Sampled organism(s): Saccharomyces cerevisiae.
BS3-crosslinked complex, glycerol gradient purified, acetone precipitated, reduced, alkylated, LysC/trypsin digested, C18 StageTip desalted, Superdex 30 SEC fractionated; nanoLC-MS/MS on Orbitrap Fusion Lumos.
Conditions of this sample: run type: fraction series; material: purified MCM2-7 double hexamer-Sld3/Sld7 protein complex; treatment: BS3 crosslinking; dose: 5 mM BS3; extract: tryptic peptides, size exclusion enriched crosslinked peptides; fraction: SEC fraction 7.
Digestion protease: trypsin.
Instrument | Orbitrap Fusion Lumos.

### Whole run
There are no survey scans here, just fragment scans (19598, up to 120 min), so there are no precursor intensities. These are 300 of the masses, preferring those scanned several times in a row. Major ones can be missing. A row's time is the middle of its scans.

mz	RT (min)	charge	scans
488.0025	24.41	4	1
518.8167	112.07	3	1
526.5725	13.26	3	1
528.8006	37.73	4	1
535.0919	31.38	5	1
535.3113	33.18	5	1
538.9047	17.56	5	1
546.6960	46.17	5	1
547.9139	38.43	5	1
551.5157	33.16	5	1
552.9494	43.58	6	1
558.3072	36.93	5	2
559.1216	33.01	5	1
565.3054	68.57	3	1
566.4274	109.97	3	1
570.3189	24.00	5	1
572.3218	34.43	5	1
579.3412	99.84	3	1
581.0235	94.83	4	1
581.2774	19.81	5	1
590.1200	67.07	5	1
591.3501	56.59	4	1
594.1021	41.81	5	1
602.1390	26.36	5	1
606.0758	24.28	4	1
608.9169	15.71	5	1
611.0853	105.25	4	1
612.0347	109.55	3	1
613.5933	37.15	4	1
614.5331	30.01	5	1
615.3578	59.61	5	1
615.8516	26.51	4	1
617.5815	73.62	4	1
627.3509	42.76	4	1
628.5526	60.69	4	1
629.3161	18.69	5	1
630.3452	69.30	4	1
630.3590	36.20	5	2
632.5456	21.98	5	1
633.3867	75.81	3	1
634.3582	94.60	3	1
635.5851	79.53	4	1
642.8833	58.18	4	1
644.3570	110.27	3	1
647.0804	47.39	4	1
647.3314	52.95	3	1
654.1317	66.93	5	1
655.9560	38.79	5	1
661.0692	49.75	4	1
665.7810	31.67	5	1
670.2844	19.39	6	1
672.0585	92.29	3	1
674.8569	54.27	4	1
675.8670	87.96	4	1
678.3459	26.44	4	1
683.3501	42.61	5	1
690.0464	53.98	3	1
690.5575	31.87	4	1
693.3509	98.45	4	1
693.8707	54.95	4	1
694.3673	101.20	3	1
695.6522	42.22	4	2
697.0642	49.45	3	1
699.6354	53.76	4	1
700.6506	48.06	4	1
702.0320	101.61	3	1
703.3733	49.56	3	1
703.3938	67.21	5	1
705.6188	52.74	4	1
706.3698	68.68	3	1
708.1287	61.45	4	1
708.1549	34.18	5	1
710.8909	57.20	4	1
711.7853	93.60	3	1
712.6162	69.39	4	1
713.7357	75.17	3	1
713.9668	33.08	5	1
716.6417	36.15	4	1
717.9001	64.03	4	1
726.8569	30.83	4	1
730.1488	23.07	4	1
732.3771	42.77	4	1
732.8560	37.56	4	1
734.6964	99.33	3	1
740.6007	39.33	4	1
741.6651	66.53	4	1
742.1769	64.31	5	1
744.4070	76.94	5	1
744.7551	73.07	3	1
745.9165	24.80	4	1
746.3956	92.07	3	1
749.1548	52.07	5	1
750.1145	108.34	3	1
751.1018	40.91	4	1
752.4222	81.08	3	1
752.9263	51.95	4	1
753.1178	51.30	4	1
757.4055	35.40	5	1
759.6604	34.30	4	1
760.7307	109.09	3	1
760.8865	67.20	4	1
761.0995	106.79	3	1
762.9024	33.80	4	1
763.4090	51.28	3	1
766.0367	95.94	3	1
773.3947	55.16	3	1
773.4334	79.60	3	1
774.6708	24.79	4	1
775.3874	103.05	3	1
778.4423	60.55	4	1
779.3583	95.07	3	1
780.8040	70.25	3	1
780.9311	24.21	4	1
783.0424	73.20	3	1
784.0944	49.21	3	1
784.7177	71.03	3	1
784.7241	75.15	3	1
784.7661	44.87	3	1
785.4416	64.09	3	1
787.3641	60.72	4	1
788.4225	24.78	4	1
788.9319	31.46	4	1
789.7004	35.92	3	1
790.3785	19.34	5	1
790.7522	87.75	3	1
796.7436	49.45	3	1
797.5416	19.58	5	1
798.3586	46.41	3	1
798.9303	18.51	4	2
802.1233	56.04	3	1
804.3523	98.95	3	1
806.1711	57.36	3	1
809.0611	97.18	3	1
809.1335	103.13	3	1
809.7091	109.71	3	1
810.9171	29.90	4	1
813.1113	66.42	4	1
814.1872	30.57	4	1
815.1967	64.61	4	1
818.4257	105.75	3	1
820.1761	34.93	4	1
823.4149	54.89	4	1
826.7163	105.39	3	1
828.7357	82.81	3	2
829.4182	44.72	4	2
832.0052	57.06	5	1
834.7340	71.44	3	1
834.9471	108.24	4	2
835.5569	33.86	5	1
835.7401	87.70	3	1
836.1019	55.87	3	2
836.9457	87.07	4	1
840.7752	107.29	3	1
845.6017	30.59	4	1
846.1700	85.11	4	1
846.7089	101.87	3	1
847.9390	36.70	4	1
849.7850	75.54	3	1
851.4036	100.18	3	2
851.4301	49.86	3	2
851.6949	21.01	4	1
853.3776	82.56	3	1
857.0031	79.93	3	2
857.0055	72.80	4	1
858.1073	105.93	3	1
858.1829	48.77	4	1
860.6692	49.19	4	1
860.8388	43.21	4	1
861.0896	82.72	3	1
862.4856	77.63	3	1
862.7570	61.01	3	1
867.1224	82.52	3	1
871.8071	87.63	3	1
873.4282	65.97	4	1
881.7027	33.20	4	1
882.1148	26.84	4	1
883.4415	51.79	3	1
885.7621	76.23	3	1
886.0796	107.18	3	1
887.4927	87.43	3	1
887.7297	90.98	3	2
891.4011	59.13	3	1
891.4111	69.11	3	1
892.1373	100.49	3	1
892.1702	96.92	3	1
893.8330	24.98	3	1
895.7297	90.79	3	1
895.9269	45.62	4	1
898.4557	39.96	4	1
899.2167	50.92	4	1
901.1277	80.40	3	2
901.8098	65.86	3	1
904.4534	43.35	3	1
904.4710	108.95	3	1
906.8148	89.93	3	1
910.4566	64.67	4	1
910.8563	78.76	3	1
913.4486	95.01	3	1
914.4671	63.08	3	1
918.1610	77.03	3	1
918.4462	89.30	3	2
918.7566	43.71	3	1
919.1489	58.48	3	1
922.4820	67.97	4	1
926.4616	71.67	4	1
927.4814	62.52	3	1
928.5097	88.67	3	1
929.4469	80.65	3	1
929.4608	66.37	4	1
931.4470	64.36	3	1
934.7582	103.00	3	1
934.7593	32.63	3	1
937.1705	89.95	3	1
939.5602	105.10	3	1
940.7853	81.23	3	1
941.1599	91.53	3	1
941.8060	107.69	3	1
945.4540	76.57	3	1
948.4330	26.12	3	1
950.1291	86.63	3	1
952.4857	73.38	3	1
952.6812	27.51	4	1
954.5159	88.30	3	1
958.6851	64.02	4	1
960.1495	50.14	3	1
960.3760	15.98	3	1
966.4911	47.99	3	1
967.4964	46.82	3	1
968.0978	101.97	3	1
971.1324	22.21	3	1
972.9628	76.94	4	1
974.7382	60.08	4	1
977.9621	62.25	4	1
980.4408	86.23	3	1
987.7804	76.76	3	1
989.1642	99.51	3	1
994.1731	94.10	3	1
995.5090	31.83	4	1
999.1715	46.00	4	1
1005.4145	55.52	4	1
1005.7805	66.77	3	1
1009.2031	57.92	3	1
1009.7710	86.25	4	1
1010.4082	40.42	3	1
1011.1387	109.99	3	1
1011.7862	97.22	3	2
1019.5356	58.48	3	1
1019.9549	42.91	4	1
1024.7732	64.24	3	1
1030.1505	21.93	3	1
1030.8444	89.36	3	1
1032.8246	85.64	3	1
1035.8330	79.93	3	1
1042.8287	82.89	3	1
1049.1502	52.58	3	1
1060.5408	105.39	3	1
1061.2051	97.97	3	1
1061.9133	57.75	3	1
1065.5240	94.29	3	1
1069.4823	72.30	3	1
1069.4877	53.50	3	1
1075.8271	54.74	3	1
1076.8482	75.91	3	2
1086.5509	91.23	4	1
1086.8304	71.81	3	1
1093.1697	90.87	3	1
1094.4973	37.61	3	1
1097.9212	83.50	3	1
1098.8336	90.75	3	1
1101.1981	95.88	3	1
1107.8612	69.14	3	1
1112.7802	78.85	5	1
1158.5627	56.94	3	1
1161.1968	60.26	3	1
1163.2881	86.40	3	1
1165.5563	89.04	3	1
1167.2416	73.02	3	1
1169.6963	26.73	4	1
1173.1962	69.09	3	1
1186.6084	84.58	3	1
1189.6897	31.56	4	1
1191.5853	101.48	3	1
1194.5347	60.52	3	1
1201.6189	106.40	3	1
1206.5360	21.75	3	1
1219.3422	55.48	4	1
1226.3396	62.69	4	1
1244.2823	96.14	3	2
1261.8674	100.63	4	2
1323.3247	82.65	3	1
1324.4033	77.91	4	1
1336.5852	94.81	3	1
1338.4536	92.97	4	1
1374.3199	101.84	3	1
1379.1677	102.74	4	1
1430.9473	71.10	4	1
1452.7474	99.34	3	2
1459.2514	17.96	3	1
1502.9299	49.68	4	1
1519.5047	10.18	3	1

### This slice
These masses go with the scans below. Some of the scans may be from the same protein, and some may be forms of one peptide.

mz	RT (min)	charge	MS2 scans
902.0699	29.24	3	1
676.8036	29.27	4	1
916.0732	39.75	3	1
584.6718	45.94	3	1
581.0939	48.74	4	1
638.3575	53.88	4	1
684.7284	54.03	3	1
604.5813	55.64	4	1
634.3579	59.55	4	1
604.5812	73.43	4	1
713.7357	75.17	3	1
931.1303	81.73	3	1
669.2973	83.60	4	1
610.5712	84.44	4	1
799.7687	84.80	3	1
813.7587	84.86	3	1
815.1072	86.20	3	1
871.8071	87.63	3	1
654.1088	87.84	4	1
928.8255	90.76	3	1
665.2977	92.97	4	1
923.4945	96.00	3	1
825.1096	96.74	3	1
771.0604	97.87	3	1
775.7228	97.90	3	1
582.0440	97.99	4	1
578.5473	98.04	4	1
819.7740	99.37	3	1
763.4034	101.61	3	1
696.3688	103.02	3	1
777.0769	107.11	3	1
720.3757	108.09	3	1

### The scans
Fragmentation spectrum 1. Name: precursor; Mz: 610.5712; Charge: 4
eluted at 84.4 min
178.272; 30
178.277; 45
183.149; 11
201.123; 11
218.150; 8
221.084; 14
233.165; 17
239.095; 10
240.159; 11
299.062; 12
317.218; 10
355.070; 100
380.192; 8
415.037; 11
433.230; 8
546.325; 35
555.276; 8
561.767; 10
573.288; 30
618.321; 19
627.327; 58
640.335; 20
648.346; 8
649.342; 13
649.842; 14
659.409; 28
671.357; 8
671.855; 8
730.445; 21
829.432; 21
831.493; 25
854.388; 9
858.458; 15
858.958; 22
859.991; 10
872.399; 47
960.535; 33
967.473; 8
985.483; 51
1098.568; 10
Candidate peptides:
- KLSDEPSDIIPLFETAITQVAK and an aluminium ion in place of three protons (+23.958 Da), position not fixed by the fragments (prob. 0.40)
Peaks accounted for: 201.123 y2-NH3+, 218.150 y2+, 317.218 y3+, 546.325 y5+, 555.276 b5-H2O+, 573.288 b5+, 659.409 y6+, 671.357 y12++, 671.855 y12++ isotope, 730.445 y7+, 831.493 y8+, 854.388 b8-H2O+, 872.399 b8+, 967.473 b9-H2O+, 985.483 b9+, 1098.568 b10+

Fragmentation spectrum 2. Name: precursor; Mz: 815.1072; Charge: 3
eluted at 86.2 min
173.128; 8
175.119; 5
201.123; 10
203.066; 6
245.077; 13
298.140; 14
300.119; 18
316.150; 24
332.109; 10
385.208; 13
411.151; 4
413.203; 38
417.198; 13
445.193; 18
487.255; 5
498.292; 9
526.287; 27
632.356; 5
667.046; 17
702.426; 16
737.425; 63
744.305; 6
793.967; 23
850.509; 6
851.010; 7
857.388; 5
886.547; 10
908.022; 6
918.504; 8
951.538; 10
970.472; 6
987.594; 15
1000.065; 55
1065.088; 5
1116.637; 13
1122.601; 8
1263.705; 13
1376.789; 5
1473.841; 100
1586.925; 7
Candidate peptides:
- LSDEPSDIIPLFETAITQVAKR (prob. 0.99)
Peaks accounted for: 173.128 a2+, 175.119 y1+, 201.123 b2+, 203.066 internal SD, 245.077 internal DE, 298.140 b3-H2O+, 300.119 internal PSD, 316.150 b3+, 332.109 internal SDE, 413.203 internal PSDI, 417.198 a4+, 445.193 b4+, 487.255 internal PLFE, 526.287 internal PSDII, 632.356 y11++, 702.426 y6+, 737.425 y13++, 744.305 b7+, 793.967 y14++, 850.509 y15++, 851.010 y15++ isotope, 857.388 b8+, 886.547 y8+, 908.022 y16++, 951.538 y17++, 970.472 b9+, 987.594 y9+, 1000.065 y18++, 1116.637 y10+, 1263.705 y11+, 1376.789 y12+, 1473.841 y13+, 1586.925 y14+

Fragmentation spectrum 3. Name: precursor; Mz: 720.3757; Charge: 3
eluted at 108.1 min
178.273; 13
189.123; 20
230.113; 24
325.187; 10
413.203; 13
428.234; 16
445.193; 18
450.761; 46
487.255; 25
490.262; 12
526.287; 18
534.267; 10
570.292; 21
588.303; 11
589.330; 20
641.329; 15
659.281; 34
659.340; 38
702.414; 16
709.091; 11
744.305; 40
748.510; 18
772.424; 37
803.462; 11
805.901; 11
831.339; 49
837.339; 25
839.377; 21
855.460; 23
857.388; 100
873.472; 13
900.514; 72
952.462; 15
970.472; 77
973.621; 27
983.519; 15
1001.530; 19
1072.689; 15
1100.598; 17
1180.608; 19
Relative to scan 2, this peptide measures about 284.19 Da lighter. Recurring here: that scan's b4+, b7+, b8+ and b9+.
Candidate peptides:
- LSDEPSDIIPLFETAITQVA (prob. 0.90)
Peaks accounted for: 189.123 y2+, 413.203 internal PSDI, 445.193 b4+, 487.255 internal PLFE, 526.287 internal PSDII, 588.303 internal PLFET, 659.340 internal PLFETA, 744.305 b7+, 839.377 b8-H2O+, 857.388 b8+, 952.462 b9-H2O+, 970.472 b9+, 1180.608 b11+

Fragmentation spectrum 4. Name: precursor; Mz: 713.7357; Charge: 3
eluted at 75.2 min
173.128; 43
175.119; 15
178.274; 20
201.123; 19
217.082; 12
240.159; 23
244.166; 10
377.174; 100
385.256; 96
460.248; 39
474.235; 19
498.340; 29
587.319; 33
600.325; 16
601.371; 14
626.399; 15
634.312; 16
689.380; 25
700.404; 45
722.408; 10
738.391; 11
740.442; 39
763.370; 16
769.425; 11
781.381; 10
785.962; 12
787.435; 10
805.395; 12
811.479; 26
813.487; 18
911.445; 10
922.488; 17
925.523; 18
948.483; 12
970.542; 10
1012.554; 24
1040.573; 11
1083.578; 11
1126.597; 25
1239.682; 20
Candidate peptides:
- SLPTFQLILNSNANQIPLR (prob. 0.99)
Peaks accounted for: 173.128 a2+, 175.119 y1+, 201.123 b2+, 385.256 y3+, 474.235 internal PTFQ, 498.340 y4+, 587.319 internal PTFQL, 626.399 y5+, 700.404 internal PTFQLI, 740.442 y6+, 769.425 b7-H2O+, 787.435 b7+, 811.479 y7+, 925.523 y8+, 1012.554 y9+, 1126.597 y10+, 1239.682 y11+

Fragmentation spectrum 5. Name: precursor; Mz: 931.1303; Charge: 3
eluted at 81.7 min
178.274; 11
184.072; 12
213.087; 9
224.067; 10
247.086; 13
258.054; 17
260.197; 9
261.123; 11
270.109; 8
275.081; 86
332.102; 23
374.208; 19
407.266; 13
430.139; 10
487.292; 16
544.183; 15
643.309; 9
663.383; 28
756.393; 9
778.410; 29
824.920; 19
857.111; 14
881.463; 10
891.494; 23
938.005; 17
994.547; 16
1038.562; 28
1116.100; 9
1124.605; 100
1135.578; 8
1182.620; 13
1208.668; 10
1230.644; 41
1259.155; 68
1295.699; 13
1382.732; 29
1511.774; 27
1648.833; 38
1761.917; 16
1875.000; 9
Candidate peptides:
- NC[Carbamidomethyl]GPDPYIIIHESSK[Acetyl]FIDQQFLK (prob. 0.90)
Peaks accounted for: 213.087 internal PD, 247.086 a2+, 258.054 b2-NH3+, 260.197 y2+, 261.123 internal PY, 270.109 internal GPD, 275.081 b2+, 332.102 b3+, 374.208 internal PYI, 407.266 y3+, 430.139 internal C[Carbamidomethyl]GPD, 487.292 internal PYII, 544.183 b5+, 663.383 y5+, 756.393 y12++, 778.410 y6+, 824.920 y13++, 881.463 y14++, 891.494 y7+, 938.005 y15++, 994.547 y16++, 1038.562 y8+, 1116.100 y18-NH3++, 1124.605 y18++, 1208.668 y9+, 1230.644 y20++, 1259.155 y21++, 1295.699 y10+, 1382.732 y11+, 1511.774 y12+, 1648.833 y13+, 1761.917 y14+, 1875.000 y15+

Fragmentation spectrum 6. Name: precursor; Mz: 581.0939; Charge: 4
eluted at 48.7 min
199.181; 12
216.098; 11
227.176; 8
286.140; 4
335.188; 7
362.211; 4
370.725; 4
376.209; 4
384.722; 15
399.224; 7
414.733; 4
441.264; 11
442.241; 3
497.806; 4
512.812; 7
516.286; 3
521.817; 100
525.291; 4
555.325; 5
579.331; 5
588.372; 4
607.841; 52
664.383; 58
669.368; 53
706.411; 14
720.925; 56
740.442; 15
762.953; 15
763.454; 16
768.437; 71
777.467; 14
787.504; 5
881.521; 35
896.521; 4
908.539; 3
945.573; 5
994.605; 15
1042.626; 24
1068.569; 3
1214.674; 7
Candidate peptides:
- LRGDINVLLLGDPGTAKSQLLK (prob. 0.50)
- IRGDINVLLLGDPGTAKSQILK (prob. 0.50)
Peaks accounted for (top candidate): 199.181 internal LL-CO, 216.098 internal SQ, 227.176 internal LL, 286.140 internal GDI, 335.188 b6++, 376.209 b7-NH3++, 384.722 b7++, 399.224 internal LLGD, 441.264 b8++, 442.241 b4+, 497.806 b9++, 512.812 y10-H2O++, 521.817 y10++, 555.325 b5+, 579.331 y11++, 588.372 y5+, 607.841 y12++, 664.383 y13++, 669.368 b6+, 720.925 y14++, 740.442 a7+, 768.437 b7+, 777.467 y15++, 787.504 y7+, 881.521 b8+, 945.573 y9+, 994.605 b9+, 1042.626 y10+, 1214.674 y12+

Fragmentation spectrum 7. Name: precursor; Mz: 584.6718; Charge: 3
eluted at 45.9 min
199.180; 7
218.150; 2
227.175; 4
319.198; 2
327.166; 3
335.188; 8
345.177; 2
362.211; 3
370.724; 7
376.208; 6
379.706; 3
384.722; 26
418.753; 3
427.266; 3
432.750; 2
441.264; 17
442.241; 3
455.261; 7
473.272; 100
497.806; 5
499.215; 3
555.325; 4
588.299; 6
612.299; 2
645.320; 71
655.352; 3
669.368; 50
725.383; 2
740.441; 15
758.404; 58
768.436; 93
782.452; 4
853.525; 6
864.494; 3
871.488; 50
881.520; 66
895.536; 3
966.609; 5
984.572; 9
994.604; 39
Candidate peptides:
- LRGDINVLLLGDPGTAK (prob. 0.50)
- IRGDINVLLLGDPGTAK (prob. 0.50)
Peaks accounted for (top candidate): 199.180 internal LL-CO, 218.150 y2+, 227.175 internal LL, 319.198 y3+, 327.166 internal PGTA, 335.188 b6++, 376.208 b7-NH3++, 379.706 y8++, 384.722 b7++, 432.750 b8-NH3++, 441.264 b8++, 442.241 b4+, 455.261 y5-H2O+, 473.272 y5+, 497.806 b9++, 555.325 b5+, 588.299 y6+, 645.320 y7+, 669.368 b6+, 740.441 a7+, 758.404 y8+, 768.436 b7+, 853.525 a8+, 864.494 b8-NH3+, 871.488 y9+, 881.520 b8+, 966.609 a9+, 984.572 y10+, 994.604 b9+

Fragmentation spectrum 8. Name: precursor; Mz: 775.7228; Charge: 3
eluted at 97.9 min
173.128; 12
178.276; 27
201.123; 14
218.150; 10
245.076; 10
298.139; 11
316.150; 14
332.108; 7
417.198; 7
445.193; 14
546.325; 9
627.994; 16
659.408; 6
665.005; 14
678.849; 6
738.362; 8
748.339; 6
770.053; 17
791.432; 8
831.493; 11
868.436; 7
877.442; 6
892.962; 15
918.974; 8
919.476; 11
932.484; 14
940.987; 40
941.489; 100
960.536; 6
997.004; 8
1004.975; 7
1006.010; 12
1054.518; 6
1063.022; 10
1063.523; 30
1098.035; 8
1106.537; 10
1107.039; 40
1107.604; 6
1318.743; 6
Relative to scan 2, the neutral mass is about 118.15 Da lighter. Shared peaks include scan 2's b2+, b3+ and b4+. Moved by the same mass, divided by the ion's charge: that scan's y18++ to 940.987 (y17++ here).
Candidate peptides:
- LSDEPSDIIPLFETAITQVAK with a calcium ion in place of two protons (+37.947 Da) (unlocalised) (prob. 0.90)
Peaks accounted for: 173.128 a2+, 201.123 b2+, 218.150 y2+, 298.139 b3-H2O+, 316.150 b3+, 332.108 internal SDE, 417.198 a4+, 445.193 b4+, 546.325 y5+, 659.408 y6+, 770.053 prec-NH3+++, 831.493 y8+, 940.987 y17++, 960.536 y9+, 997.004 y18-NH3++, 1054.518 y19-NH3++, 1063.022 y19++, 1106.537 y20++, 1107.604 y10+

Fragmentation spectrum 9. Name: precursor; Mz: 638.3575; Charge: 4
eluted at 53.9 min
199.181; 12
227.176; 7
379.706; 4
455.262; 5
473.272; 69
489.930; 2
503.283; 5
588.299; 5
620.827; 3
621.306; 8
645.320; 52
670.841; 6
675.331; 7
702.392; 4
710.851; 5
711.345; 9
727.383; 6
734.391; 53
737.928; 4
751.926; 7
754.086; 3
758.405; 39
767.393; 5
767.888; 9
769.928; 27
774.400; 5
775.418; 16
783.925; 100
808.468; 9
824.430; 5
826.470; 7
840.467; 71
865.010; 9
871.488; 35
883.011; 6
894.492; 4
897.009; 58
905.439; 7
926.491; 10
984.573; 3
Candidate peptides:
- ILPDGM[Oxidation]RLRGDINVLLLGDPGTAK (prob. 0.90)
Peaks accounted for: 199.181 a2+, 227.176 b2+, 379.706 y8++, 455.262 y5-H2O+, 473.272 y5+, 489.930 b13+++, 588.299 y6+, 620.827 b11++, 645.320 y7+, 734.391 b13++, 758.405 y8+, 775.418 y22+++, 783.925 b14++, 840.467 b15++, 871.488 y9+, 894.492 b8-H2O+, 897.009 b16++, 984.573 y10+

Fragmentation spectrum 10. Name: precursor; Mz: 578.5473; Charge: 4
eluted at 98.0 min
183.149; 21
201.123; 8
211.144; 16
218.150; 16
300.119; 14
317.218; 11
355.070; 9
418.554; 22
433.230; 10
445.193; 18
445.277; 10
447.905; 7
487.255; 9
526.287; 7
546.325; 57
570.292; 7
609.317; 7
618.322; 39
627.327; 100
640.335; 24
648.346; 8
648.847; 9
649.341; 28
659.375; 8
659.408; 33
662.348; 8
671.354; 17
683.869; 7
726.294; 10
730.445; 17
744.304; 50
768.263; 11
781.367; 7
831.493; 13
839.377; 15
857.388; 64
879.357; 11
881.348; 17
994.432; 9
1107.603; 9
Relative to scan 8, this peptide measures about 13.99 Da lighter. Recurring here: scan 8's b2+, b4+, y2+, y5+, y6+, y8+ and y10+.
Candidate peptides:
- LSDEPSDIIPLFETAITQVAK + an aluminium ion in place of three protons (+23.958 Da) (site open) (prob. 0.90)
Peaks accounted for: 201.123 b2+, 218.150 y2+, 317.218 y3+, 445.193 b4+, 445.277 y4+, 487.255 internal PLFE, 546.325 y5+, 659.375 y12++, 659.408 y6+, 730.445 y7+, 768.263 b7+, 831.493 y8+, 881.348 b8+, 994.432 b9+, 1107.603 y10+

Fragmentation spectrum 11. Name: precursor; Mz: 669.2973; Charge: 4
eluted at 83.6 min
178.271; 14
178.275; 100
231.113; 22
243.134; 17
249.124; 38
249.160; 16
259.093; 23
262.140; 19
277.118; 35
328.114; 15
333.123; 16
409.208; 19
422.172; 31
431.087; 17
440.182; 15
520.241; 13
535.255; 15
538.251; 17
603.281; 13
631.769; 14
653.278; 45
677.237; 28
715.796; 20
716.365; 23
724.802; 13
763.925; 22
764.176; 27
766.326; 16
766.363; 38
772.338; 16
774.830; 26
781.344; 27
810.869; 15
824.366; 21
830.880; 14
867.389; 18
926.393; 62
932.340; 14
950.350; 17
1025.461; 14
Candidate peptides: not identified

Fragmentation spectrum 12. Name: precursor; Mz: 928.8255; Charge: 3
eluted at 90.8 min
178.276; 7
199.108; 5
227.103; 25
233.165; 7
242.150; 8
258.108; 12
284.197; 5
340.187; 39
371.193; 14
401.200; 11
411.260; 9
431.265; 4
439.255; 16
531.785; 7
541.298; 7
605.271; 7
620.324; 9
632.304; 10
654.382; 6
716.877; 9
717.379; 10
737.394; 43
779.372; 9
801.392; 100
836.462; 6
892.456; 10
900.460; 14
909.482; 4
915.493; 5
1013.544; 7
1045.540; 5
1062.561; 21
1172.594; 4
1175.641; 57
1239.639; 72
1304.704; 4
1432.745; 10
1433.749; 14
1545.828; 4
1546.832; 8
Candidate peptides:
- FIDQQFLK[Acetyl]LQEIPELVPVGEM[Oxidation]PR (prob. 0.90)
Peaks accounted for: 199.108 internal PE-CO, 227.103 internal PE, 233.165 a2+, 242.150 internal LQ, 258.108 internal QE, 284.197 internal LK[Acetyl], 340.187 internal EIP, 371.193 internal LQE, 401.200 y7++, 431.265 internal FLK[Acetyl], 439.255 internal PELV, 531.785 b8++, 541.298 internal K[Acetyl]LQE, 605.271 y5+, 620.324 y11++, 632.304 b5+, 716.877 b11++, 717.379 b11++ isotope, 737.394 y7-CH4SO+, 779.372 b6+, 801.392 y7+, 836.462 y8-CH4SO+, 892.456 b7+, 900.460 y8+, 1013.544 y9+, 1045.540 b8-NH3+, 1062.561 b8+, 1175.641 b9+, 1239.639 y11+, 1432.745 b11+, 1433.749 b11+ isotope, 1545.828 b12+, 1546.832 b12+ isotope

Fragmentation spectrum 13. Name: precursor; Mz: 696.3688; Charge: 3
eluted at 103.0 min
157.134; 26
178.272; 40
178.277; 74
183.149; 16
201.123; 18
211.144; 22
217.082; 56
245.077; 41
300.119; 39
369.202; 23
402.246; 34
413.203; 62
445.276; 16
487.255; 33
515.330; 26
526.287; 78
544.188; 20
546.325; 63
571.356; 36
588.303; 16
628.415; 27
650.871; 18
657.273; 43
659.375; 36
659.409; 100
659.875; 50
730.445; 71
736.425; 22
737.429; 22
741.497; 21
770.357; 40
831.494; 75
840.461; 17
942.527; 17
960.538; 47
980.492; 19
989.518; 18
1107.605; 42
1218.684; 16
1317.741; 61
Relative to scan 10, this peptide measures about 224.08 Da lighter. Recurring here: that scan's y4+, y5+, y6+, y7+, y8+, y10+ and y12++. Moved by the same mass: that scan's b7+ to 544.188 (b5+ here), b8+ to 657.273 (b6+ here), b9+ to 770.357 (b7+ here).
Candidate peptides:
- DEPSDIIPLFETAITQVAK (prob. 0.99)
Peaks accounted for: 183.149 internal IP-CO, 201.123 y2-NH3+, 211.144 internal IP, 217.082 a2+, 245.077 b2+, 300.119 internal PSD, 413.203 internal PSDI, 445.276 y4+, 487.255 internal PLFE, 526.287 internal PSDII, 544.188 b5+, 546.325 y5+, 588.303 internal PLFET, 657.273 b6+, 659.375 y12++, 659.409 y6+, 659.875 y12++ isotope, 730.445 y7+, 770.357 b7+, 831.494 y8+, 942.527 y9-H2O+, 960.538 y9+, 980.492 b9+, 1107.605 y10+, 1317.741 y12+

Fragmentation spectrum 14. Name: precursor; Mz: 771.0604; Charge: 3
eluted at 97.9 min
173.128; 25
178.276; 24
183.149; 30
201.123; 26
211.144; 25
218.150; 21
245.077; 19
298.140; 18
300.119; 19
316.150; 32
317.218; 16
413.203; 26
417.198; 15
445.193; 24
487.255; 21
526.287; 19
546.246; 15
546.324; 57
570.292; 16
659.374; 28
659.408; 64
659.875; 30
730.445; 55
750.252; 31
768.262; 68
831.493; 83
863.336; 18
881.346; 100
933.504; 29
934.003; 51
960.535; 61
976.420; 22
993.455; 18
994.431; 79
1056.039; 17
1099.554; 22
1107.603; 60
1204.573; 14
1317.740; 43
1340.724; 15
The same neutral mass as scan 10, in a different charge state and at about the same time. Recurring here: that scan's y2+, y3+, y5+, y6+, y7+, y8+, y10+ and y12++.
Candidate peptides:
- LSDEPSDIIPLFETAITQVAK + an aluminium ion in place of three protons (+23.958 Da) (site open) (prob. 0.90)
Peaks accounted for: 173.128 a2+, 183.149 internal IP-CO, 201.123 b2+, 211.144 internal IP, 218.150 y2+, 245.077 internal DE, 298.140 b3-H2O+, 316.150 b3+, 317.218 y3+, 417.198 a4+, 445.193 b4+, 487.255 internal PLFE, 546.324 y5+, 659.374 y12++, 659.408 y6+, 659.875 y12++ isotope, 730.445 y7+, 750.252 b7-H2O+, 768.262 b7+, 831.493 y8+, 863.336 b8-H2O+, 881.346 b8+, 960.535 y9+, 976.420 b9-H2O+, 994.431 b9+, 1099.554 y20++, 1107.603 y10+, 1204.573 b11+, 1317.740 y12+

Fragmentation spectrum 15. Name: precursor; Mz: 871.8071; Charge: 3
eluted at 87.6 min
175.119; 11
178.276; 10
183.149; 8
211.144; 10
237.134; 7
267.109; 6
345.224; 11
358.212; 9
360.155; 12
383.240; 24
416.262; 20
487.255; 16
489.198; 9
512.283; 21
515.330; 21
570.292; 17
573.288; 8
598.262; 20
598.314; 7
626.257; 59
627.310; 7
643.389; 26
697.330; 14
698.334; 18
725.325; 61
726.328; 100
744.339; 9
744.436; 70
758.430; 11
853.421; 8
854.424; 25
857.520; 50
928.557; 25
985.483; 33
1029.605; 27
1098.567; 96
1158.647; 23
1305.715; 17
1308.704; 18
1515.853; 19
Candidate peptides:
- KLSDEPSDIIPLFETAITQVAK[Acetyl]R (prob. 0.90)
Peaks accounted for: 175.119 y1+, 183.149 internal IP-CO, 211.144 internal IP, 345.224 y2+, 358.212 internal PLF, 416.262 y3+, 487.255 internal PLFE, 515.330 y4+, 573.288 b5+, 598.314 b11++, 643.389 y5+, 744.436 y6+, 758.430 y13++, 857.520 y7+, 928.557 y8+, 985.483 b9+, 1029.605 y9+, 1098.567 b10+, 1158.647 y10+, 1305.715 y11+, 1308.704 b12+, 1515.853 y13+

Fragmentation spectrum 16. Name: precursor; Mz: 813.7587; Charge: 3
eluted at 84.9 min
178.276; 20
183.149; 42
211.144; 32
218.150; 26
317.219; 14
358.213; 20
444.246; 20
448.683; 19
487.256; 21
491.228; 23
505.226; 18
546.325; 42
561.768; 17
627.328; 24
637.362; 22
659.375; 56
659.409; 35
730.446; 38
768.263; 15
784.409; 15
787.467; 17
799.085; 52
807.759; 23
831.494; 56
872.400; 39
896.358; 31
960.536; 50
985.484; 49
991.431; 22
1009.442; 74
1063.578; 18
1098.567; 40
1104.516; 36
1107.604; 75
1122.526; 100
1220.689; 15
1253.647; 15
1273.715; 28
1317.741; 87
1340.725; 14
Compared with scan 10, this peptide measures about 128.09 Da heavier. The peaks in common include that scan's y2+, y3+, y5+, y6+, y7+, y8+, y10+ and y12++. Moved by the same mass: that scan's b7+ to 896.358 (b8+ here), b8+ to 1009.442 (b9+ here), b9+ to 1122.526 (b10+ here).
Candidate peptides:
- KLSDEPSDIIPLFETAITQVAK and an aluminium ion in place of three protons (+23.958 Da), position not fixed by the fragments (prob. 0.90)
Peaks accounted for: 183.149 internal IP-CO, 211.144 internal IP, 218.150 y2+, 317.219 y3+, 358.213 internal PLF, 444.246 b4+, 448.683 b8++, 487.256 internal PLFE, 505.226 b9++, 546.325 y5+, 561.768 b10++, 659.375 y12++, 659.409 y6+, 730.446 y7+, 807.759 prec-H2O+++, 831.494 y8+, 896.358 b8+, 960.536 y9+, 991.431 b9-H2O+, 1009.442 b9+, 1104.516 b10-H2O+, 1107.604 y10+, 1122.526 b10+, 1220.689 y11+, 1317.741 y12+

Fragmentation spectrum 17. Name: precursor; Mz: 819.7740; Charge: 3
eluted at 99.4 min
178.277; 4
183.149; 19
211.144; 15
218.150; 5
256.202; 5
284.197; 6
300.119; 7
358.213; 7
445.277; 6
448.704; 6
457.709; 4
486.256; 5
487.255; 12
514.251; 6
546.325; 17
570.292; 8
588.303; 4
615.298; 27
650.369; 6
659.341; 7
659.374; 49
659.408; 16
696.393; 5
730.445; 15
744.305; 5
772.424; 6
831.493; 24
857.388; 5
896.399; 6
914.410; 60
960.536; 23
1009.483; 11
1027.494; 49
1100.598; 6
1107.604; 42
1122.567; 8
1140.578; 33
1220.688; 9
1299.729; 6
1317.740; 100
Relative to scan 16, this peptide measures about 18.05 Da heavier. The peaks in common include that scan's y6+, y7+, y8+, y9+, y10+, y11+, y12+ and y12++. Shifted by that mass, divided by the ion's charge: scan 16's b8+ to 914.410, b8++ to 457.709, b9+ to 1027.494, b9++ to 514.251, b10+ to 1140.578.
Candidate peptides:
- [Acetyl]-KLSDEPSDIIPLFETAITQVAK (prob. 0.75)
- K[Acetyl]LSDEPSDIIPLFETAITQVAK (prob. 0.15)
Peaks accounted for (top candidate): 183.149 internal IP-CO, 211.144 internal IP, 218.150 y2+, 256.202 a2+, 284.197 b2+, 300.119 internal PSD, 358.213 internal PLF, 445.277 y4+, 448.704 b8-H2O++, 457.709 b8++, 486.256 b4+, 487.255 internal PLFE, 514.251 b9++, 546.325 y5+, 588.303 internal PLFET, 615.298 b5+, 650.369 y12-H2O++, 659.341 internal PLFETA, 659.374 y12++, 659.408 y6+, 730.445 y7+, 831.493 y8+, 896.399 b8-H2O+, 914.410 b8+, 960.536 y9+, 1009.483 b9-H2O+, 1027.494 b9+, 1107.604 y10+, 1122.567 b10-H2O+, 1140.578 b10+, 1220.688 y11+, 1299.729 y12-H2O+, 1317.740 y12+

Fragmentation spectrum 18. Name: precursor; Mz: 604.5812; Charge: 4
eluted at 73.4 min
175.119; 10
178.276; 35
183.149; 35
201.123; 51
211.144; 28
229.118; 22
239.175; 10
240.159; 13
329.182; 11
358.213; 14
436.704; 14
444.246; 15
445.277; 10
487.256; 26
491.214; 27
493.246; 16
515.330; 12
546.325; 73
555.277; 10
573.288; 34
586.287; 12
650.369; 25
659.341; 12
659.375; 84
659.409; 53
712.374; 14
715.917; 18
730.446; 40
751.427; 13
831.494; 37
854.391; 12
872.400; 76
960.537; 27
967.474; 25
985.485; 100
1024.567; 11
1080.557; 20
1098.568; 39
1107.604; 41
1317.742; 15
Against scan 16, the neutral mass is about 23.96 Da lighter. The peaks in common include that scan's y5+, y6+, y7+, y8+, y9+, y10+, y12+ and y12++. Moved by the same mass, divided by the ion's charge: that scan's b8+ to 872.400, b8++ to 436.704, b9+ to 985.485, b9++ to 493.246, b10+ to 1098.568.
Candidate peptides:
- KLSDEPSDIIPLFETAITQVAK (prob. 0.99)
Peaks accounted for: 183.149 internal IP-CO, 201.123 y2-NH3+, 211.144 internal IP, 229.118 internal DI, 329.182 internal TQV, 358.213 internal PLF, 436.704 b8++, 444.246 b4+, 445.277 y4+, 487.256 internal PLFE, 493.246 b9++, 546.325 y5+, 555.277 b5-H2O+, 573.288 b5+, 650.369 y12-H2O++, 659.341 internal PLFETA, 659.375 y12++, 659.409 y6+, 715.917 y13++, 730.446 y7+, 831.494 y8+, 854.391 b8-H2O+, 872.400 b8+, 960.537 y9+, 967.474 b9-H2O+, 985.485 b9+, 1080.557 b10-H2O+, 1098.568 b10+, 1107.604 y10+, 1317.742 y12+

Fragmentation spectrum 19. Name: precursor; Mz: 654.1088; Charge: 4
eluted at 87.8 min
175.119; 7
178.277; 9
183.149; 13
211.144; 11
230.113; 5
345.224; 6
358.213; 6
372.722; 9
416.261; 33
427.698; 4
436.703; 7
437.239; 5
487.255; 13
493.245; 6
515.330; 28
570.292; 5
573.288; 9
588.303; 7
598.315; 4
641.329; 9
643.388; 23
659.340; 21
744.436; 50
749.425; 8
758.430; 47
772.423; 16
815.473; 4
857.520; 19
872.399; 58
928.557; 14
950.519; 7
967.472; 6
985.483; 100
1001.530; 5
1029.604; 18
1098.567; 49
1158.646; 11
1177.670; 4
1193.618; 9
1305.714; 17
The same neutral mass as scan 15, in a different charge state and at about the same time. Shared peaks include that scan's y5+, y6+, y7+, y8+, y9+, y10+, y11+ and y13++.
Candidate peptides:
- KLSDEPSDIIPLFETAITQVAK[Acetyl]R (prob. 0.90)
Peaks accounted for: 175.119 y1+, 183.149 internal IP-CO, 211.144 internal IP, 230.113 internal TQ, 345.224 y2+, 358.213 internal PLF, 372.722 y6++, 416.261 y3+, 427.698 b8-H2O++, 436.703 b8++, 487.255 internal PLFE, 493.245 b9++, 515.330 y4+, 573.288 b5+, 588.303 internal PLFET, 598.315 b11++, 643.388 y5+, 659.340 internal PLFETA, 744.436 y6+, 749.425 y13-H2O++, 758.430 y13++, 857.520 y7+, 872.399 b8+, 928.557 y8+, 967.472 b9-H2O+, 985.483 b9+, 1029.604 y9+, 1098.567 b10+, 1158.646 y10+, 1305.714 y11+

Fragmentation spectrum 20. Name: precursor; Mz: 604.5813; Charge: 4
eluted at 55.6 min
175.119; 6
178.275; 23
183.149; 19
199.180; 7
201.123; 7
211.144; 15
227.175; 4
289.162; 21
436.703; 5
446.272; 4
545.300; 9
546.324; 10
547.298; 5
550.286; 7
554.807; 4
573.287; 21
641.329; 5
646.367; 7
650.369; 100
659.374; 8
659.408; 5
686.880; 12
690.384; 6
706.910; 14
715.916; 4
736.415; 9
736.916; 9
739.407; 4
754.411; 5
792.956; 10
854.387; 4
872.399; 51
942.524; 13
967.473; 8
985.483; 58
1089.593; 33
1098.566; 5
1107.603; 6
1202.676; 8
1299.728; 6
The same precursor as scan 18, but 18 min earlier. Shared peaks include that scan's b8++, b9+, b10+, y5+, y6+, y10+, y12++ and y13++.
Candidate peptides:
- KLSDEPSDIIPLFETAITQVAK (prob. 0.90)
Peaks accounted for: 183.149 internal IP-CO, 199.180 internal II-CO, 201.123 y2-NH3+, 211.144 internal IP, 227.175 internal II, 436.703 b8++, 545.300 y10-H2O++, 546.324 y5+, 573.287 b5+, 650.369 y12-H2O++, 659.374 y12++, 659.408 y6+, 706.910 y13-H2O++, 715.916 y13++, 854.387 b8-H2O+, 872.399 b8+, 942.524 y9-H2O+, 967.473 b9-H2O+, 985.483 b9+, 1089.593 y10-H2O+, 1098.566 b10+, 1107.603 y10+, 1202.676 y11-H2O+, 1299.728 y12-H2O+

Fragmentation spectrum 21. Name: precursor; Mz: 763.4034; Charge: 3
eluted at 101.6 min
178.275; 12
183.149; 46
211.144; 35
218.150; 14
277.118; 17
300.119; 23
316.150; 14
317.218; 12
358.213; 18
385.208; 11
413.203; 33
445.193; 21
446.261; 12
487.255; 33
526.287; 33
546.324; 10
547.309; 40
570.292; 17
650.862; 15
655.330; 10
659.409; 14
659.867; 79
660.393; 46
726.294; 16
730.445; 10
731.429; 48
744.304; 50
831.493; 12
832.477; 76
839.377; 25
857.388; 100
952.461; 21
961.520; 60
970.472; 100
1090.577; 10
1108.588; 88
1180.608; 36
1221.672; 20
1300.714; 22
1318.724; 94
Compared with scan 14, this peptide measures about 22.97 Da lighter. Recurring here: that scan's b3+, b4+, y2+ and y3+.
Candidate peptides:
- LSDEPSDIIPLFETAITQ[Deamidated]VAK (prob. 0.99)
Peaks accounted for: 183.149 internal IP-CO, 211.144 internal IP, 218.150 y2+, 277.118 internal FE, 300.119 internal PSD, 316.150 b3+, 317.218 y3+, 358.213 internal PLF, 413.203 internal PSDI, 445.193 b4+, 446.261 y4+, 487.255 internal PLFE, 526.287 internal PSDII, 547.309 y5+, 650.862 y12-H2O++, 659.867 y12++, 660.393 y6+, 726.294 b7-H2O+, 731.429 y7+, 744.304 b7+, 832.477 y8+, 839.377 b8-H2O+, 857.388 b8+, 952.461 b9-H2O+, 961.520 y9+, 970.472 b9+, 1090.577 y10-H2O+, 1108.588 y10+, 1180.608 b11+, 1221.672 y11+, 1300.714 y12-H2O+, 1318.724 y12+

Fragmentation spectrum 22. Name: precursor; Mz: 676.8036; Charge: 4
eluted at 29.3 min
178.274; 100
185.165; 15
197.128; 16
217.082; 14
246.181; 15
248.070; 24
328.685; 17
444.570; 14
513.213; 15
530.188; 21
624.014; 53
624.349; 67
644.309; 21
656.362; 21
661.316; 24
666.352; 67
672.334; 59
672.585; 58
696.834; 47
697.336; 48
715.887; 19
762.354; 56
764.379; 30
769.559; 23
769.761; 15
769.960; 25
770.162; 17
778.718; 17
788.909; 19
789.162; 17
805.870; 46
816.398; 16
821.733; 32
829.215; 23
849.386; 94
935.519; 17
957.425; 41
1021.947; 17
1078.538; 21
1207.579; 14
Candidate peptides:
- SC[Carbamidomethyl]LSTIESESSMANESNIGDESTKK (prob. 0.90)
Peaks accounted for: 248.070 b2+, 644.309 b6-H2O+, 661.316 y12++, 696.834 y13++, 697.336 y13++ isotope, 762.354 y14++, 764.379 y7+, 805.870 y15++, 849.386 y16++, 957.425 y18++, 1021.947 y19++, 1078.538 y10+, 1207.579 y11+

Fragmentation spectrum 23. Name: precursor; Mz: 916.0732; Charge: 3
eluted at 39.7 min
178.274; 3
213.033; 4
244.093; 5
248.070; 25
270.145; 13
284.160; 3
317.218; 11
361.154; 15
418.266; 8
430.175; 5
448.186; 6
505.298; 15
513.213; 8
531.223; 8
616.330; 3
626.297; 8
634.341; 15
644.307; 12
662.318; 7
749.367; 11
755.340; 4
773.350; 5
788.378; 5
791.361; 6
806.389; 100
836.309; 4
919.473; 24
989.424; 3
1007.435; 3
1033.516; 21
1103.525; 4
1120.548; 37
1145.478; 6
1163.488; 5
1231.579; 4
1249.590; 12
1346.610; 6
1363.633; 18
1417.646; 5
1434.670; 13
Against scan 22, this peptide measures about 42.01 Da heavier. Shared peaks include that scan's b2+. Moved by the same mass: that scan's y7+ to 806.389, y10+ to 1120.548, y11+ to 1249.590.
Candidate peptides:
- SC[Carbamidomethyl]LSTIESESSMANESNIGDESTK[Acetyl]K (prob. 0.90)
Peaks accounted for: 244.093 internal NE, 248.070 b2+, 317.218 y2+, 361.154 b3+, 418.266 y3+, 430.175 b4-H2O+, 448.186 b4+, 505.298 y4+, 531.223 b5-H2O+, 616.330 y5-H2O+, 634.341 y5+, 644.307 b6-H2O+, 662.318 b6+, 749.367 y6+, 773.350 b7-H2O+, 788.378 y7-H2O+, 791.361 b7+, 806.389 y7+, 919.473 y8+, 989.424 b9-H2O+, 1007.435 b9+, 1033.516 y9+, 1103.525 y10-NH3+, 1120.548 y10+, 1163.488 b11-H2O+, 1231.579 y11-H2O+, 1249.590 y11+, 1346.610 y12-NH3+, 1363.633 y12+, 1417.646 y13-NH3+, 1434.670 y13+

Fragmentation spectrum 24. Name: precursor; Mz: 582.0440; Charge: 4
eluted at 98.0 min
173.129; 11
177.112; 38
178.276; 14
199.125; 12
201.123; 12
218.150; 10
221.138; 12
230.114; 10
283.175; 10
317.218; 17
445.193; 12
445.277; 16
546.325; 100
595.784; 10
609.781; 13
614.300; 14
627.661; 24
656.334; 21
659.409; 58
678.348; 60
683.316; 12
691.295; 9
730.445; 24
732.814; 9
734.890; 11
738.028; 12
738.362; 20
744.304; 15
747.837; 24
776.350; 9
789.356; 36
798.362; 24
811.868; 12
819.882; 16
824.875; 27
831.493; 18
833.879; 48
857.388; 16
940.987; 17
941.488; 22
Same neutral mass and time as scan 8, whose b2+, b4+, y2+, y5+, y6+, y8+ and y17++ recur. So this is probably the same peptide, though this scan can't settle it alone.
Candidate peptides: unidentified

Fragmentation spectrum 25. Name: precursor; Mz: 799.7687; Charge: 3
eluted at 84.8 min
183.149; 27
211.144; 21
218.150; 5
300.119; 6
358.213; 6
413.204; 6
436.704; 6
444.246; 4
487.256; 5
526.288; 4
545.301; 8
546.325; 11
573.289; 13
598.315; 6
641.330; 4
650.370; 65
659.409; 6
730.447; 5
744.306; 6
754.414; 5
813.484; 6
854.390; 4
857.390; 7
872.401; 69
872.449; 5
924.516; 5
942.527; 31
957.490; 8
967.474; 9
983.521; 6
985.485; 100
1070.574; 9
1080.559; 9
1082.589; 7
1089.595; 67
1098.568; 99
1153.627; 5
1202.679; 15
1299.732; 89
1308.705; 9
Relative to scan 18, this peptide measures about 18.01 Da lighter. The peaks in common include that scan's b5+, b8+, b8++, b9+, b10+, y5+, y6+ and y7+. Shifted by that mass, divided by the ion's charge: that scan's y8+ to 813.484, y9+ to 942.527, y10+ to 1089.595, y12+ to 1299.732, y12++ to 650.370.
Candidate peptides:
- KLSDEPSDIIPLFET[Dehydrated]AITQVAK (prob. 0.85)
- KLSDEPSDIIPLFE[Dehydrated]TAITQVAK (prob. 0.05)
Peaks accounted for (top candidate): 183.149 internal IP-CO, 211.144 internal IP, 218.150 y2+, 300.119 internal PSD, 358.213 internal PLF, 413.204 internal PSDI, 436.704 b8++, 444.246 b4+, 487.256 internal PLFE, 526.288 internal PSDII, 545.301 y10++, 546.325 y5+, 573.289 b5+, 598.315 b11++, 641.330 internal PLFET[Dehydrated]A, 650.370 y12++, 659.409 y6+, 730.447 y7+, 813.484 y8+, 854.390 b8-H2O+, 872.401 b8+, 924.516 y9-H2O+, 942.527 y9+, 957.490 a9+, 967.474 b9-H2O+, 985.485 b9+, 1070.574 a10+, 1080.559 b10-H2O+, 1089.595 y10+, 1098.568 b10+, 1202.679 y11+, 1299.732 y12+, 1308.705 b12+

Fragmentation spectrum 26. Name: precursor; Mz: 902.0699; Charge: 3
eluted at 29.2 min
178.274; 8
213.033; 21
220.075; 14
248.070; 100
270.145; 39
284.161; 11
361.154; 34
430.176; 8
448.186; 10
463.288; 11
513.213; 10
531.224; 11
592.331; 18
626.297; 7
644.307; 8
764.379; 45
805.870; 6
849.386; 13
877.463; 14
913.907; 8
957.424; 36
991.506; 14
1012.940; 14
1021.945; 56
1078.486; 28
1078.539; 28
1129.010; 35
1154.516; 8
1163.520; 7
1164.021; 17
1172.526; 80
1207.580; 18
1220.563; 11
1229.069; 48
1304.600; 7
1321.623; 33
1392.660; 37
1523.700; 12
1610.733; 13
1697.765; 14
The same neutral mass as scan 22, at another charge and at about the same time. Shared peaks include that scan's b2+, y7+, y10+, y11+, y15++, y16++, y18++ and y19++.
Candidate peptides:
- SC[Carbamidomethyl]LSTIESESSMANESNIGDESTKK (prob. 0.99)
Peaks accounted for: 220.075 a2+, 248.070 b2+, 361.154 b3+, 430.176 b4-H2O+, 448.186 b4+, 463.288 y4+, 531.224 b5-H2O+, 592.331 y5+, 644.307 b6-H2O+, 764.379 y7+, 805.870 y15++, 849.386 y16++, 877.463 y8+, 913.907 y17++, 957.424 y18++, 991.506 y9+, 1012.940 y19-H2O++, 1021.945 y19++, 1078.486 y20++, 1078.539 y10+, 1129.010 y21++, 1163.520 y22-H2O++, 1164.021 y22-NH3++, 1172.526 y22++, 1207.580 y11+, 1220.563 y23-NH3++, 1229.069 y23++, 1304.600 y12-NH3+, 1321.623 y12+, 1392.660 y13+, 1523.700 y14+, 1610.733 y15+, 1697.765 y16+

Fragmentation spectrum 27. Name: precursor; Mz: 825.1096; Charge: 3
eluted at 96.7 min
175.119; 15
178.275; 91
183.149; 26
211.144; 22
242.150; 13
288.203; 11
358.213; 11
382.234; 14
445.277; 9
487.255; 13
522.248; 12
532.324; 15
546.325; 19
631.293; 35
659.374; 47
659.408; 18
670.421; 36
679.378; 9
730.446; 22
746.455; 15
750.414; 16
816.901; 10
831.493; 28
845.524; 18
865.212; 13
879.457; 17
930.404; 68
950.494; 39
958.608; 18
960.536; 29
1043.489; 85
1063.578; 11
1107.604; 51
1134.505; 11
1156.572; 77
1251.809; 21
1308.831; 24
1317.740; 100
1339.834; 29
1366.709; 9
Relative to scan 20, the neutral mass is about 58.01 Da heavier. Recurring here: scan 20's y5+, y6+, y10+ and y12++. Shifted by that mass: scan 20's b5+ to 631.293, b8+ to 930.404, b9+ to 1043.489, b10+ to 1156.572.
Candidate peptides:
- K[Carboxymethyl]LSDEPSDIIPLFETAITQVAK (prob. 0.70)
Peaks accounted for: 183.149 internal IP-CO, 211.144 internal IP, 358.213 internal PLF, 445.277 y4+, 487.255 internal PLFE, 522.248 b9++, 546.325 y5+, 631.293 b5+, 659.374 y12++, 659.408 y6+, 730.446 y7+, 831.493 y8+, 930.404 b8+, 960.536 y9+, 1043.489 b9+, 1107.604 y10+, 1156.572 b10+, 1317.740 y12+, 1366.709 b12+

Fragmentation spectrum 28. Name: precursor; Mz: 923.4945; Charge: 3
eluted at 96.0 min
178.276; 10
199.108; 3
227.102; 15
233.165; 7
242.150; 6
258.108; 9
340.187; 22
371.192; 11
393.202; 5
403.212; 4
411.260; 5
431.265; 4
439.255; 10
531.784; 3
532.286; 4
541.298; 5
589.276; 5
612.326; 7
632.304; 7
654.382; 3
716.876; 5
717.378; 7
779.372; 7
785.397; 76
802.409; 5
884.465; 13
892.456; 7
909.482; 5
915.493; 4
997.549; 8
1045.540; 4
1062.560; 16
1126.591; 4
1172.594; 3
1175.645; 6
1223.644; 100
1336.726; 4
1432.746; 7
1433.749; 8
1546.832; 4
Relative to scan 12, the neutral mass is about 15.99 Da lighter. Recurring here: scan 12's b5+, b6+, b7+, b8+, b8++, b9+, b11+ and b11++. Shifted by that mass, divided by the ion's charge: scan 12's y5+ to 589.276, y7+ to 785.397, y7++ to 393.202, y8+ to 884.465, y9+ to 997.549.
Candidate peptides:
- FIDQQFLK[Acetyl]LQEIPELVPVGEMPR (prob. 0.90)
Peaks accounted for: 199.108 internal PE-CO, 227.102 internal PE, 233.165 a2+, 242.150 internal LQ, 258.108 internal QE, 340.187 internal EIP, 371.192 internal LQE, 393.202 y7++, 403.212 y3+, 431.265 internal FLK[Acetyl], 439.255 internal PELV, 531.784 b8++, 532.286 b8++ isotope, 541.298 internal K[Acetyl]LQE, 589.276 y5+, 612.326 y11++, 632.304 b5+, 716.876 b11++, 717.378 b11++ isotope, 779.372 b6+, 785.397 y7+, 884.465 y8+, 892.456 b7+, 997.549 y9+, 1045.540 b8-NH3+, 1062.560 b8+, 1126.591 y10+, 1175.645 b9+, 1223.644 y11+, 1336.726 y12+, 1432.746 b11+, 1433.749 b11+ isotope

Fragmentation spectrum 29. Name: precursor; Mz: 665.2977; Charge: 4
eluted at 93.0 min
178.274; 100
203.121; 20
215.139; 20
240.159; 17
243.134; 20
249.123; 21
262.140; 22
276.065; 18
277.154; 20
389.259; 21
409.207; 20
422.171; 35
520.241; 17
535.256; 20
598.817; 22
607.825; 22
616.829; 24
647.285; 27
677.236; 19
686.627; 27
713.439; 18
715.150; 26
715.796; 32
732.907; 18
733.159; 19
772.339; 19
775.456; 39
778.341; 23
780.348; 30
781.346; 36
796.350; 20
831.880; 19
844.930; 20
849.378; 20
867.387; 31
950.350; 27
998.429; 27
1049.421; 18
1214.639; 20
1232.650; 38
Candidate peptides:
- EFYLEGGAMVLADGGVVC[Carbamidomethyl]IDEFDK, carrying an aluminium ion in place of three protons (+23.958 Da) at an undetermined site (prob. 0.40)
Peaks accounted for: 215.139 internal LE-CO, 243.134 internal LE, 249.123 a2+, 262.140 y2+, 277.154 internal YL, 409.207 y3+, 422.171 b3-H2O+, 520.241 y4-H2O+, 535.256 b4-H2O+, 677.236 y5+, 715.796 y13-H2O++, 772.339 y14-H2O++, 778.341 b7-H2O+, 781.346 y14++, 796.350 b7+, 849.378 b8-H2O+, 867.387 b8+, 950.350 y7+, 998.429 b9+, 1049.421 y8+

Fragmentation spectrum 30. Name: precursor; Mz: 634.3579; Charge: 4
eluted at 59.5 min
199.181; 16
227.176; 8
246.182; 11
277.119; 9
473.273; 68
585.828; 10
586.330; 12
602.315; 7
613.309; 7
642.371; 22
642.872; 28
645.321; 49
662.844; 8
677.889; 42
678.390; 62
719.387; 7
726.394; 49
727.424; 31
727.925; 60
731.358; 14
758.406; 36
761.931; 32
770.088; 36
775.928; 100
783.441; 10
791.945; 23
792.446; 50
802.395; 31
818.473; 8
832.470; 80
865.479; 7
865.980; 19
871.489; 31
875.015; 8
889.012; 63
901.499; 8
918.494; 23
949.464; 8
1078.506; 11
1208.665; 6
Relative to scan 9, the neutral mass is about 16.00 Da lighter. The peaks in common include that scan's b2+, y5+, y7+, y8+ and y9+. Moved by the same mass, divided by the ion's charge: that scan's b13++ to 726.394, b14++ to 775.928, b15++ to 832.470, b16++ to 889.012, y22+++ to 770.088.
Candidate peptides:
- ILPDGMRLRGDINVLLLGDPGTAK (prob. 0.90)
Peaks accounted for: 199.181 a2+, 227.176 b2+, 473.273 y5+, 645.321 y7+, 726.394 b13++, 758.406 y8+, 770.088 y22+++, 775.928 b14++, 832.470 b15++, 871.489 y9+, 889.012 b16++
Another precursor seems to contribute: SGKSELEAFEVALENVRPTVEVK [z=4] - 246.182 y2+, 602.315 b6+, 731.358 b7+, 802.395 b8+, 949.464 b9+, 1078.506 b10+

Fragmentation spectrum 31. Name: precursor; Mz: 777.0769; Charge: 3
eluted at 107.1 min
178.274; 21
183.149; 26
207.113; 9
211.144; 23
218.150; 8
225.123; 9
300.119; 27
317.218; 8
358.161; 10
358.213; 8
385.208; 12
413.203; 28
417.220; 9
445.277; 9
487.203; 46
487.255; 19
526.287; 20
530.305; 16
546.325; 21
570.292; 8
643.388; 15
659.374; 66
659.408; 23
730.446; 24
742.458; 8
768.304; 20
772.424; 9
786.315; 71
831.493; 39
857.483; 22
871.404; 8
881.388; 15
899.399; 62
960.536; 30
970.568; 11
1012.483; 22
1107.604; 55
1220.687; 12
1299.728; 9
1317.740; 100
Compared with scan 8, the neutral mass is about 4.06 Da heavier. Recurring here: that scan's y2+, y5+, y6+, y8+, y9+ and y10+.
Candidate peptides:
- [Acetyl]-LSDEPSDIIPLFETAITQVAK (prob. 0.90)
Peaks accounted for: 183.149 internal IP-CO, 211.144 internal IP, 218.150 y2+, 225.123 b2-H2O+, 300.119 internal PSD, 317.218 y3+, 358.161 b3+, 358.213 internal PLF, 413.203 internal PSDI, 445.277 y4+, 487.203 b4+, 487.255 internal PLFE, 526.287 internal PSDII, 546.325 y5+, 659.374 y12++, 659.408 y6+, 730.446 y7+, 768.304 b7-H2O+, 786.315 b7+, 831.493 y8+, 871.404 a8+, 881.388 b8-H2O+, 899.399 b8+, 960.536 y9+, 1012.483 b9+, 1107.604 y10+, 1220.687 y11+, 1299.728 y12-H2O+, 1317.740 y12+

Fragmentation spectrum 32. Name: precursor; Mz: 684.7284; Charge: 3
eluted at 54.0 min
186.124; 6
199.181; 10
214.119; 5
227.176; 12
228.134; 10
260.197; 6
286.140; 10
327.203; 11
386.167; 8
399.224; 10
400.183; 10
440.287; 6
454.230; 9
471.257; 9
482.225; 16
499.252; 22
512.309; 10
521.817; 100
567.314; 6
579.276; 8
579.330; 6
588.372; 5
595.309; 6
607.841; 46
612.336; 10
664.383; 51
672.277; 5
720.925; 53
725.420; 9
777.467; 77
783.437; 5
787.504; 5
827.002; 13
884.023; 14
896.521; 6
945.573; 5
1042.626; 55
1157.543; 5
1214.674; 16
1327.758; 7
Candidate peptides:
- GDINVLLLGDPGTAKSQILK (prob. 0.50)
- GDINVLLLGDPGTAKSQLLK (prob. 0.50)
Peaks accounted for (top candidate): 186.124 internal NV-CO, 199.181 internal LL-CO, 214.119 internal NV, 227.176 internal LL, 228.134 internal IN, 260.197 y2+, 286.140 b3+, 327.203 internal INV, 399.224 internal LLGD, 400.183 b4+, 440.287 internal INVL, 471.257 a5+, 482.225 b5-NH3+, 499.252 b5+, 521.817 y10++, 579.330 y11++, 588.372 y5+, 595.309 b6-NH3+, 607.841 y12++, 612.336 b6+, 664.383 y13++, 720.925 y14++, 725.420 b7+, 777.467 y15++, 787.504 y7+, 827.002 y16++, 884.023 y17++, 945.573 y9+, 1042.626 y10+, 1214.674 y12+, 1327.758 y13+

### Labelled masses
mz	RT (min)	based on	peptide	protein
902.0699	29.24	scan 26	SC[Carbamidomethyl]LSTIESESSMANESNIGDESTKK	MCM5
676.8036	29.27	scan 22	SC[Carbamidomethyl]LSTIESESSMANESNIGDESTKK	MCM5
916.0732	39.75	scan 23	SC[Carbamidomethyl]LSTIESESSMANESNIGDESTK[Acetyl]K	MCM5
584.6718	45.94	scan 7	LRGDINVLLLGDPGTAK (I or L uncertain)	MCM5 (or a close relative)
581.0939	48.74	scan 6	LRGDINVLLLGDPGTAKSQLLK (I or L uncertain)	MCM5 (or a close relative)
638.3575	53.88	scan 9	ILPDGM[Oxidation]RLRGDINVLLLGDPGTAK	MCM5
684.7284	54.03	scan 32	GDINVLLLGDPGTAKSQILK (I or L uncertain)	MCM5 (or a close relative)
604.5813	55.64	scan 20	KLSDEPSDIIPLFETAITQVAK	MCM5
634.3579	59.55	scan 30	ILPDGMRLRGDINVLLLGDPGTAK	MCM5
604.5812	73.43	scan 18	KLSDEPSDIIPLFETAITQVAK	MCM5
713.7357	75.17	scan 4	SLPTFQLILNSNANQIPLR	MCM5
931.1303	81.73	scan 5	NC[Carbamidomethyl]GPDPYIIIHESSK[Acetyl]FIDQQFLK	MCM5
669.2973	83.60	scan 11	not assigned	-
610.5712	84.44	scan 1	KLSDEPSDIIPLFETAITQVAK with an aluminium ion in place of three protons (+23.958 Da) (unlocalised) (only a guess)	MCM5, if the peptide is right
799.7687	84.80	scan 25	KLSDEPSDIIPLFET[Dehydrated]AITQVAK (site uncertain)	MCM5
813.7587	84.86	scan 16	KLSDEPSDIIPLFETAITQVAK plus an aluminium ion in place of three protons (+23.958 Da), site not determined	MCM5
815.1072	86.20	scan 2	LSDEPSDIIPLFETAITQVAKR	MCM5
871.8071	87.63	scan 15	KLSDEPSDIIPLFETAITQVAK[Acetyl]R	MCM5
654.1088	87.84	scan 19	KLSDEPSDIIPLFETAITQVAK[Acetyl]R	MCM5
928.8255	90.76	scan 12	FIDQQFLK[Acetyl]LQEIPELVPVGEM[Oxidation]PR	MCM5
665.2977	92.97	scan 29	EFYLEGGAMVLADGGVVC[Carbamidomethyl]IDEFDK with an aluminium ion in place of three protons (+23.958 Da) (unlocalised) (only a guess)	MCM5, if the peptide is right
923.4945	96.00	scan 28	FIDQQFLK[Acetyl]LQEIPELVPVGEMPR	MCM5
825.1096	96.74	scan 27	K[Carboxymethyl]LSDEPSDIIPLFETAITQVAK (uncertain)	MCM5, if the peptide is right
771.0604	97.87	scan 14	LSDEPSDIIPLFETAITQVAK, carrying an aluminium ion in place of three protons (+23.958 Da) at an undetermined site	MCM5
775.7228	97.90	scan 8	LSDEPSDIIPLFETAITQVAK with a calcium ion in place of two protons (+37.947 Da); the site is not settled	MCM5
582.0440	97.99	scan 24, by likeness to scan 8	LSDEPSDIIPLFETAITQVAK, carrying a calcium ion in place of two protons (+37.947 Da) at an undetermined site	MCM5
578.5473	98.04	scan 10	LSDEPSDIIPLFETAITQVAK and an aluminium ion in place of three protons (+23.958 Da), position not fixed by the fragments	MCM5
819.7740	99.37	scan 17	[Acetyl]-KLSDEPSDIIPLFETAITQVAK (site uncertain)	MCM5
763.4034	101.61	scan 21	LSDEPSDIIPLFETAITQ[Deamidated]VAK	MCM5
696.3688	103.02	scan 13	DEPSDIIPLFETAITQVAK	MCM5
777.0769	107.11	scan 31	[Acetyl]-LSDEPSDIIPLFETAITQVAK	MCM5
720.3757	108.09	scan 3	LSDEPSDIIPLFETAITQVA	MCM5

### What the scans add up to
- Scans 2, 3, 4, 5, 6, 7, 8, 9, 10, 12, 13, 14, 15, 16, 17, 18, 19, 20, 21, 22, 23, 25, 26, 28, 30, 31 and 32: 14 peptides of Minichromosome maintenance protein 5 (MCM5, P29496). These scans cover residues 78-100, 131-149, 210-272 and 399-427 of its 775 residues. 3 of the peptides could also come from a close relative. Scans 1, 27 and 29 may belong here too.